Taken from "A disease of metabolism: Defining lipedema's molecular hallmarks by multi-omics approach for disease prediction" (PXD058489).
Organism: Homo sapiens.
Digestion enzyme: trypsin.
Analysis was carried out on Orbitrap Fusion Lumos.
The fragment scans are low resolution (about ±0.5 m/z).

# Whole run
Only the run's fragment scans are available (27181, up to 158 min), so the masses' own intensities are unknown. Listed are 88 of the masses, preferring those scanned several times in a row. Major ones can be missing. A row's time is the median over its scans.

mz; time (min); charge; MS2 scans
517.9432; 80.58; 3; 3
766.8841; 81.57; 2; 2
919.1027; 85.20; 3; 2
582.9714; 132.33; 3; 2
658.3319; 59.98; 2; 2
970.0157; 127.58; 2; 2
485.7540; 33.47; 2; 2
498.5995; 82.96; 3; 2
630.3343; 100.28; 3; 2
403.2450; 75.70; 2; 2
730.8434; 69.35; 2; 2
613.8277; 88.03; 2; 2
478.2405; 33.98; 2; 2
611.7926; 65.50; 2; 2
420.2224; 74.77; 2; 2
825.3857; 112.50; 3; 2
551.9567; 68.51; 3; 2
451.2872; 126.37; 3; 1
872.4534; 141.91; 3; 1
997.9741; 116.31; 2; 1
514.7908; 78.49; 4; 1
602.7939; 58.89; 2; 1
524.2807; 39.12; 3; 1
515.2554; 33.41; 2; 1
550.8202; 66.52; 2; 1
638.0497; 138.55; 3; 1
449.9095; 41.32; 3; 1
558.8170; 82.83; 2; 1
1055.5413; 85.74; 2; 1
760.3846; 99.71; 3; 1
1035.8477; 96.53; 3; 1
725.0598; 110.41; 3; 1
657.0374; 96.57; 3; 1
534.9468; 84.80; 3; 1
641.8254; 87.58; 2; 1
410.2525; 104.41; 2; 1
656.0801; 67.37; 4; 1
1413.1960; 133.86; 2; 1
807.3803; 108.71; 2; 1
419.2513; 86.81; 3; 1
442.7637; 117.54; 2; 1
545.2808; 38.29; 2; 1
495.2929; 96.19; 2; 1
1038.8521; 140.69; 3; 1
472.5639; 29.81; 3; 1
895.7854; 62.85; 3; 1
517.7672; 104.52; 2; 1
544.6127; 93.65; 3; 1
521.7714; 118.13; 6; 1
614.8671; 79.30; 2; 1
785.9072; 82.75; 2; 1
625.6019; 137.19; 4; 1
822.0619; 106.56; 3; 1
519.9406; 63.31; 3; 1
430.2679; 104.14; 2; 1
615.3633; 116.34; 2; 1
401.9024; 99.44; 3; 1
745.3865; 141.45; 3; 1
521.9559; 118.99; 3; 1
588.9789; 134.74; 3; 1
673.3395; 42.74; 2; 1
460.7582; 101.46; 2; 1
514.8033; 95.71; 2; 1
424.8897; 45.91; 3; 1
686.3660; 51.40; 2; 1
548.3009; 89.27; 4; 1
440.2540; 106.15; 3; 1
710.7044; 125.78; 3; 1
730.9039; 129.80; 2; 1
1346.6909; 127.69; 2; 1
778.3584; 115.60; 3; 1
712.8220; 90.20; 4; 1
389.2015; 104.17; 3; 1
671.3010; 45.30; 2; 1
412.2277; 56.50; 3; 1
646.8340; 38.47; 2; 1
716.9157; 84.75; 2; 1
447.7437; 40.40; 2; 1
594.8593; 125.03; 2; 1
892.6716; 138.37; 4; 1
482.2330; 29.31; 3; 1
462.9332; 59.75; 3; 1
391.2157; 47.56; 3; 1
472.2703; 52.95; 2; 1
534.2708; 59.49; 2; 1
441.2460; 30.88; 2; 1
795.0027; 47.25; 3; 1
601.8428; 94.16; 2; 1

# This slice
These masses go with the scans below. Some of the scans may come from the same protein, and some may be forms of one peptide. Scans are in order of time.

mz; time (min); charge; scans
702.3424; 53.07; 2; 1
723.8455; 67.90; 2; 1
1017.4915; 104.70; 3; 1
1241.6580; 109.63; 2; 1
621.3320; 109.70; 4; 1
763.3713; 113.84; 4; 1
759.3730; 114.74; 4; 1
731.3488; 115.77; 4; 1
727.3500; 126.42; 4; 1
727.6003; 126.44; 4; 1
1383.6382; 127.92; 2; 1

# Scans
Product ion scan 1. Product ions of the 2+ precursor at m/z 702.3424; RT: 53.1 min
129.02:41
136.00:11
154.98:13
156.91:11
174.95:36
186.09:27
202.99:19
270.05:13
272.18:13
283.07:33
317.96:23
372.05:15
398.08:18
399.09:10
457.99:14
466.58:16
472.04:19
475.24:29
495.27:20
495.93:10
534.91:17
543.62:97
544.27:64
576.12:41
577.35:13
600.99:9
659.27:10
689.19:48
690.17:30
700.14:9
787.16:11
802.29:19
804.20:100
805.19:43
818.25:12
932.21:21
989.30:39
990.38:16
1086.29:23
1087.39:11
Proposed peptide: SDDPGKDLTSVNR (very strong)
Fragment matches: 475.24 is y(4), 576.12 is y(5), 689.19 is y(6), 804.20 is y(7), 932.21 is y(8), 466.58 is y(8) 2+, 989.30 is y(9), 495.27 is y(9) 2+, 1086.29 is y(10), 543.62 is y(10) 2+, 202.99 is b(2), 317.96 is b(3), 472.04 is b(5), 156.91 is y(1)-H2O, 787.16 is y(7)-NH3, 174.95 is y(1) or a(2), 805.19 is y(7) isotope, 990.38 is y(9) isotope, 1087.39 is y(10) isotope

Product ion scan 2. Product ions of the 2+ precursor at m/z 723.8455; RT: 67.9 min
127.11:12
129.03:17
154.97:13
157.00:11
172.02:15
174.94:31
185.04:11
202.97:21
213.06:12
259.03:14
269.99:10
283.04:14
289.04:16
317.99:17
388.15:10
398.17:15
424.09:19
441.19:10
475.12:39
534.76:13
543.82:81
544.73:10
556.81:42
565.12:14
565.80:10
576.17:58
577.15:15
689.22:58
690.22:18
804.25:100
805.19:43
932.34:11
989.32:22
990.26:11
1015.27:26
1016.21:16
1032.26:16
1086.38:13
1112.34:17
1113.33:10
Relative to scan 1, this peptide measures about 43.01 Da heavier. Recurring here: scan 1's b(2), b(3), y(4), y(5), y(6) and y(7). Moved by the same mass, divided by the ion's charge: scan 1's y(10) 2+ to 565.12.
Proposed peptide: SDDPGK[Carbamyl]DLTSVNR (strong)
Fragment matches: 289.04 is y(2), 388.15 is y(3), 475.12 is y(4), 576.17 is y(5), 689.22 is y(6), 804.25 is y(7), 565.12 is y(10) 2+, 202.97 is b(2), 317.99 is b(3), 157.00 is y(1)-H2O, 1112.34 is y(10)-NH3, 185.04 is b(2)-H2O, 174.94 is y(1) or a(2), 577.15 is y(5) isotope, 690.22 is y(6) isotope, 805.19 is y(7) isotope, 1113.33 is y(10)-NH3 isotope

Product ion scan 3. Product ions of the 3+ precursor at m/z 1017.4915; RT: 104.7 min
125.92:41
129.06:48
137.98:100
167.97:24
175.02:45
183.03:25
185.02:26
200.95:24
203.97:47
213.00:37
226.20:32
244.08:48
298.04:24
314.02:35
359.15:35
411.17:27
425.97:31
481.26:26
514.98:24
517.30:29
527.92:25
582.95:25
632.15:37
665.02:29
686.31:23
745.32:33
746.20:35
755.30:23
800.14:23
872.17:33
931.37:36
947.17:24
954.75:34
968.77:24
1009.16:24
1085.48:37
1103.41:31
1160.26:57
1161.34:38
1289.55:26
Proposed peptide: KEELGELFAQVPSM[Oxidation]GEEGGDADLSIEKR (strong)
Fragment matches: 175.02 is y(1), 632.15 is y(5), 745.32 is y(6), 931.37 is y(8), 1103.41 is y(10), 1160.26 is y(11), 1289.55 is y(12), 686.31 is b(6), 185.02 is b(3)-H2O 2+, 359.15 is a(3), 1161.34 is y(11) isotope

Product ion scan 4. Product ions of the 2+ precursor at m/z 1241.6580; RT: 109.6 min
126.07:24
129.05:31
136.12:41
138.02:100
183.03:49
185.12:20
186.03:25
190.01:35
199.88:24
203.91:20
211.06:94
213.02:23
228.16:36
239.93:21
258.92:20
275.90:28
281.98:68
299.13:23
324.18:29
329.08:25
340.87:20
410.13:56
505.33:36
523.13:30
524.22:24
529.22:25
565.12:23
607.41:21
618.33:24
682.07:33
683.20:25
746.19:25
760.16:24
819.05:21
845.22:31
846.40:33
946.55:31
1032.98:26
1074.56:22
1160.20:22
Proposed peptide: LPLAQSADYGTNLQTVQLFM[Oxidation]KK (weak)
Fragment matches: 682.07 is y(5), 211.06 is b(2), 324.18 is b(3), 523.13 is b(5), 129.05 is y(1)-H2O, 505.33 is b(5)-H2O, 183.03 is a(2), 136.12 is Y immonium

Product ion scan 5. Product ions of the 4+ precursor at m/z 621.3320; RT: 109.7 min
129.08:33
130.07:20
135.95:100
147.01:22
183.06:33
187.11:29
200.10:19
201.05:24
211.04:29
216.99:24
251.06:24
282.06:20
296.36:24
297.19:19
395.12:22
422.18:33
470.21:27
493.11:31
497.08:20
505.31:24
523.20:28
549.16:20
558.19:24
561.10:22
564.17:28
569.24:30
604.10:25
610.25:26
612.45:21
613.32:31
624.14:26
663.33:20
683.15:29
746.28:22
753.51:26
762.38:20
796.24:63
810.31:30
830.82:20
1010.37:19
Proposed peptide: LPLAQSADYGTNLQTVQLFM[Oxidation]KK (very strong)
Fragment matches: 147.01 is y(1), 422.18 is y(3), 569.24 is y(4), 810.31 is y(6), 1010.37 is y(8), 683.15 is y(11) 2+, 762.38 is y(13) 2+, 211.04 is b(2), 395.12 is b(4), 523.20 is b(5), 610.25 is b(6), 796.24 is b(8), 129.08 is y(1)-H2O, 753.51 is y(13)-H2O 2+, 505.31 is b(5)-H2O, 663.33 is b(7)-H2O, 183.06 is a(2), 135.95 is Y immonium

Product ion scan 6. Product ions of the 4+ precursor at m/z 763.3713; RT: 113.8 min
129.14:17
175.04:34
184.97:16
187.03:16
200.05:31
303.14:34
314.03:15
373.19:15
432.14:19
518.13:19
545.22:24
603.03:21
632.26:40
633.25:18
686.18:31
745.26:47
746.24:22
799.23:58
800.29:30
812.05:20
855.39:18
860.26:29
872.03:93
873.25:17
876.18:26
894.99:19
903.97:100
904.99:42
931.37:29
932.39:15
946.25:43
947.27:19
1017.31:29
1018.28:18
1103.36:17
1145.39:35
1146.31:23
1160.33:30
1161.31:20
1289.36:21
Same neutral mass as scan 3, at another charge, but 9 min later. The peaks in common include that scan's b(6), y(1), y(5), y(6), y(8), y(10), y(11) and y(12).
Proposed peptide: KEELGELFAQVPSM[Oxidation]GEEGGDADLSIEKR (very strong)
Fragment matches: 175.04 is y(1), 303.14 is y(2), 432.14 is y(3), 545.22 is y(4), 632.26 is y(5), 745.26 is y(6), 373.19 is y(6) 2+, 860.26 is y(7), 931.37 is y(8), 1103.36 is y(10), 1160.33 is y(11), 1289.36 is y(12), 812.05 is y(15) 2+, 855.39 is y(16) 2+, 903.97 is y(17) 2+, 603.03 is y(17) 3+, 686.18 is b(6), 799.23 is b(7), 1145.39 is b(10), 946.25 is b(8) or b(17) 2+, 1017.31 is b(9) or y(19) 2+, 633.25 is y(5) isotope, 746.24 is y(6) isotope, 800.29 is b(7) isotope, 932.39 is y(8) isotope, 1146.31 is b(10) isotope, 1161.31 is y(11) isotope

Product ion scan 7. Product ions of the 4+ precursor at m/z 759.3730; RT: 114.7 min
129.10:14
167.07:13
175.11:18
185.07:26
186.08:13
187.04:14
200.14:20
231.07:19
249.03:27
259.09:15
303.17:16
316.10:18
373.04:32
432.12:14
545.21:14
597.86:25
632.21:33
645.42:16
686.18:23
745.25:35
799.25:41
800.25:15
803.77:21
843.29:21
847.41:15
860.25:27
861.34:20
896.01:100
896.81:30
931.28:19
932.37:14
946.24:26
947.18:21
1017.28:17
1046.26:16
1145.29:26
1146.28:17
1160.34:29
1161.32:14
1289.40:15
Against scan 3, the neutral mass is about 15.99 Da lighter. Recurring here: that scan's b(6), y(5), y(6), y(8), y(11) and y(12).
Proposed peptide: KEELGELFAQVPSMGEEGGDADLSIEKR (very strong)
Fragment matches: 432.12 is y(3), 545.21 is y(4), 632.21 is y(5), 745.25 is y(6), 373.04 is y(6) 2+, 860.25 is y(7), 931.28 is y(8), 1046.26 is y(9), 1160.34 is y(11), 1289.40 is y(12), 803.77 is y(15) 2+, 847.41 is y(16) 2+, 896.01 is y(17) 2+, 686.18 is b(6), 799.25 is b(7), 946.24 is b(8), 1017.28 is b(9), 843.29 is y(7)-NH3, 1145.29 is b(10) or b(22) 2+, 800.25 is b(7) isotope, 932.37 is y(8) isotope, 1161.32 is y(11) isotope

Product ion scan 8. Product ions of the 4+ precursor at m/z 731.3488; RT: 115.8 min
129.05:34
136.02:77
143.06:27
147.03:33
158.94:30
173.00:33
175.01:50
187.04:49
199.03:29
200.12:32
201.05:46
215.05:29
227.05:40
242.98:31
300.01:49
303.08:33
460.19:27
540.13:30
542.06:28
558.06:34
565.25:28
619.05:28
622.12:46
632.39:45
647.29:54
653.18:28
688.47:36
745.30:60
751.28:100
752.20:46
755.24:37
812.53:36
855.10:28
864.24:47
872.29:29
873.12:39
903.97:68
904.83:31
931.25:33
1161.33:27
Compared with scan 3, this peptide measures about 128.09 Da lighter. The peaks in common include that scan's y(1), y(5), y(6) and y(8). Shifted by that mass: that scan's b(6) to 558.06 (b(5) here).
Proposed peptide: EELGELFAQVPSM[Oxidation]GEEGGDADLSIEKR (strong)
Fragment matches: 175.01 is y(1), 303.08 is y(2), 632.39 is y(5), 745.30 is y(6), 931.25 is y(8), 855.10 is y(16) 2+, 903.97 is y(17) 2+, 751.28 is y(21) 3+, 215.05 is b(4) 2+, 558.06 is b(5), 540.13 is b(5)-H2O, 653.18 is b(6)-H2O, 872.29 is b(8)-NH3

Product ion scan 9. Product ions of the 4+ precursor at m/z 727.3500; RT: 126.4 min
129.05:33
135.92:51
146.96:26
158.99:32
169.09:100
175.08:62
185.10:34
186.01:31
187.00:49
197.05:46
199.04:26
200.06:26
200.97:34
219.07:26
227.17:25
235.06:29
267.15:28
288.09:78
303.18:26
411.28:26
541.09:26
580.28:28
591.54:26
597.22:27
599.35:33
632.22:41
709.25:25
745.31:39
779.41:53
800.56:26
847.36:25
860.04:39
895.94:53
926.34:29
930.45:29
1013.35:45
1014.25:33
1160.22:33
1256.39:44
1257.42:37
Relative to scan 8, this peptide measures about 16.00 Da lighter. Recurring here: scan 8's y(1), y(2), y(5) and y(6). Shifted by that mass, divided by the ion's charge: that scan's y(16) 2+ to 847.36, y(17) 2+ to 895.94.
Proposed peptide: EELGELFAQVPSMGEEGGDADLSIEKR (strong)
Fragment matches: 175.08 is y(1), 303.18 is y(2), 632.22 is y(5), 745.31 is y(6), 1160.22 is y(11), 847.36 is y(16) 2+, 895.94 is y(17) 2+, 926.34 is y(26) 3+, 541.09 is b(5)-NH3, 800.56 is b(15)-H2O 2+

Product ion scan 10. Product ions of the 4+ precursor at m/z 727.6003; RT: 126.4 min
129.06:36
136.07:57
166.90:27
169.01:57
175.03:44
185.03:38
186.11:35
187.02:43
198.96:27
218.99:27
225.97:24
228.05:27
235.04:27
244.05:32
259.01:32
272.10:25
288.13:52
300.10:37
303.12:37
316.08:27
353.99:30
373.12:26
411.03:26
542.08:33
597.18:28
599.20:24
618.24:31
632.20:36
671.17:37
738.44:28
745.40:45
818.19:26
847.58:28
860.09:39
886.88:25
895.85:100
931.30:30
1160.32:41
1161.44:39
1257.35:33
Proposed peptide: EELGELFAQVPSMGEEGGDADLSIEKR picked at isotope +1 (very strong)
Fragment matches: 175.03 is y(1), 303.12 is y(2), 632.20 is y(5), 745.40 is y(6), 373.12 is y(6) 2+, 860.09 is y(7), 931.30 is y(8), 1160.32 is y(11), 738.44 is y(14) 2+, 847.58 is y(16) 2+, 895.85 is y(17) 2+, 259.01 is b(2), 671.17 is b(6), 818.19 is b(7), 886.88 is y(17)-H2O 2+, 353.99 is b(3)-H2O, 411.03 is b(4)-H2O

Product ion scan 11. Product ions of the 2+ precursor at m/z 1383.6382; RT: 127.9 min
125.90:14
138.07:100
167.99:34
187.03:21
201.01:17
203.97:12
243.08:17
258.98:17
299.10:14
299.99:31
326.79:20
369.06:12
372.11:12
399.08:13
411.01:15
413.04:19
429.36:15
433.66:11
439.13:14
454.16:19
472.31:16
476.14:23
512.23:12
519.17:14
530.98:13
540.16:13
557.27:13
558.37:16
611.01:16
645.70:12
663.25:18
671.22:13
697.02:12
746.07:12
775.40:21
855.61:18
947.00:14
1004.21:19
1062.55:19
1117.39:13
Relative to scan 8, the neutral mass is about 156.10 Da lighter. Shared peaks include scan 8's b(5). Moved by the same mass: that scan's y(5) to 476.14 (y(4) here), y(8) to 775.40 (y(7) here).
Proposed peptide: EELGELFAQVPSM[Oxidation]GEEGGDADLSIEK (strong)
Fragment matches: 476.14 is y(4), 775.40 is y(7), 1004.21 is y(10), 258.98 is b(2), 372.11 is b(3), 558.37 is b(5), 671.22 is b(6), 411.01 is b(4)-H2O, 540.16 is b(5)-H2O

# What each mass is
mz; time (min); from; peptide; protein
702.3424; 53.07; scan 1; SDDPGKDLTSVNR; SPTB
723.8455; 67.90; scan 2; SDDPGK[Carbamyl]DLTSVNR; SPTB
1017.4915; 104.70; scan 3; KEELGELFAQVPSM[Oxidation]GEEGGDADLSIEKR; SPTB
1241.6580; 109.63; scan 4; LPLAQSADYGTNLQTVQLFM[Oxidation]KK (uncertain); SPTB, if the peptide is right
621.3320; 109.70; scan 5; LPLAQSADYGTNLQTVQLFM[Oxidation]KK; SPTB
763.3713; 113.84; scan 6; KEELGELFAQVPSM[Oxidation]GEEGGDADLSIEKR; SPTB
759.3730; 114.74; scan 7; KEELGELFAQVPSMGEEGGDADLSIEKR; SPTB
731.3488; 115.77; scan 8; EELGELFAQVPSM[Oxidation]GEEGGDADLSIEKR; SPTB
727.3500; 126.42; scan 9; EELGELFAQVPSMGEEGGDADLSIEKR; SPTB
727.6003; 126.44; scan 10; EELGELFAQVPSMGEEGGDADLSIEKR picked at isotope +1; SPTB
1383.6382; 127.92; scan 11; EELGELFAQVPSM[Oxidation]GEEGGDADLSIEK; SPTB

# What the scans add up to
- Scans 1, 2, 3, 5, 6, 7, 8, 9, 10 and 11: 5 peptides of Spectrin beta chain, erythrocytic (SPTB, P11277). These scans cover residues 1404-1416, 1432-1459 and 1498-1519 of its 2137 residues. Scan 4 may belong here too.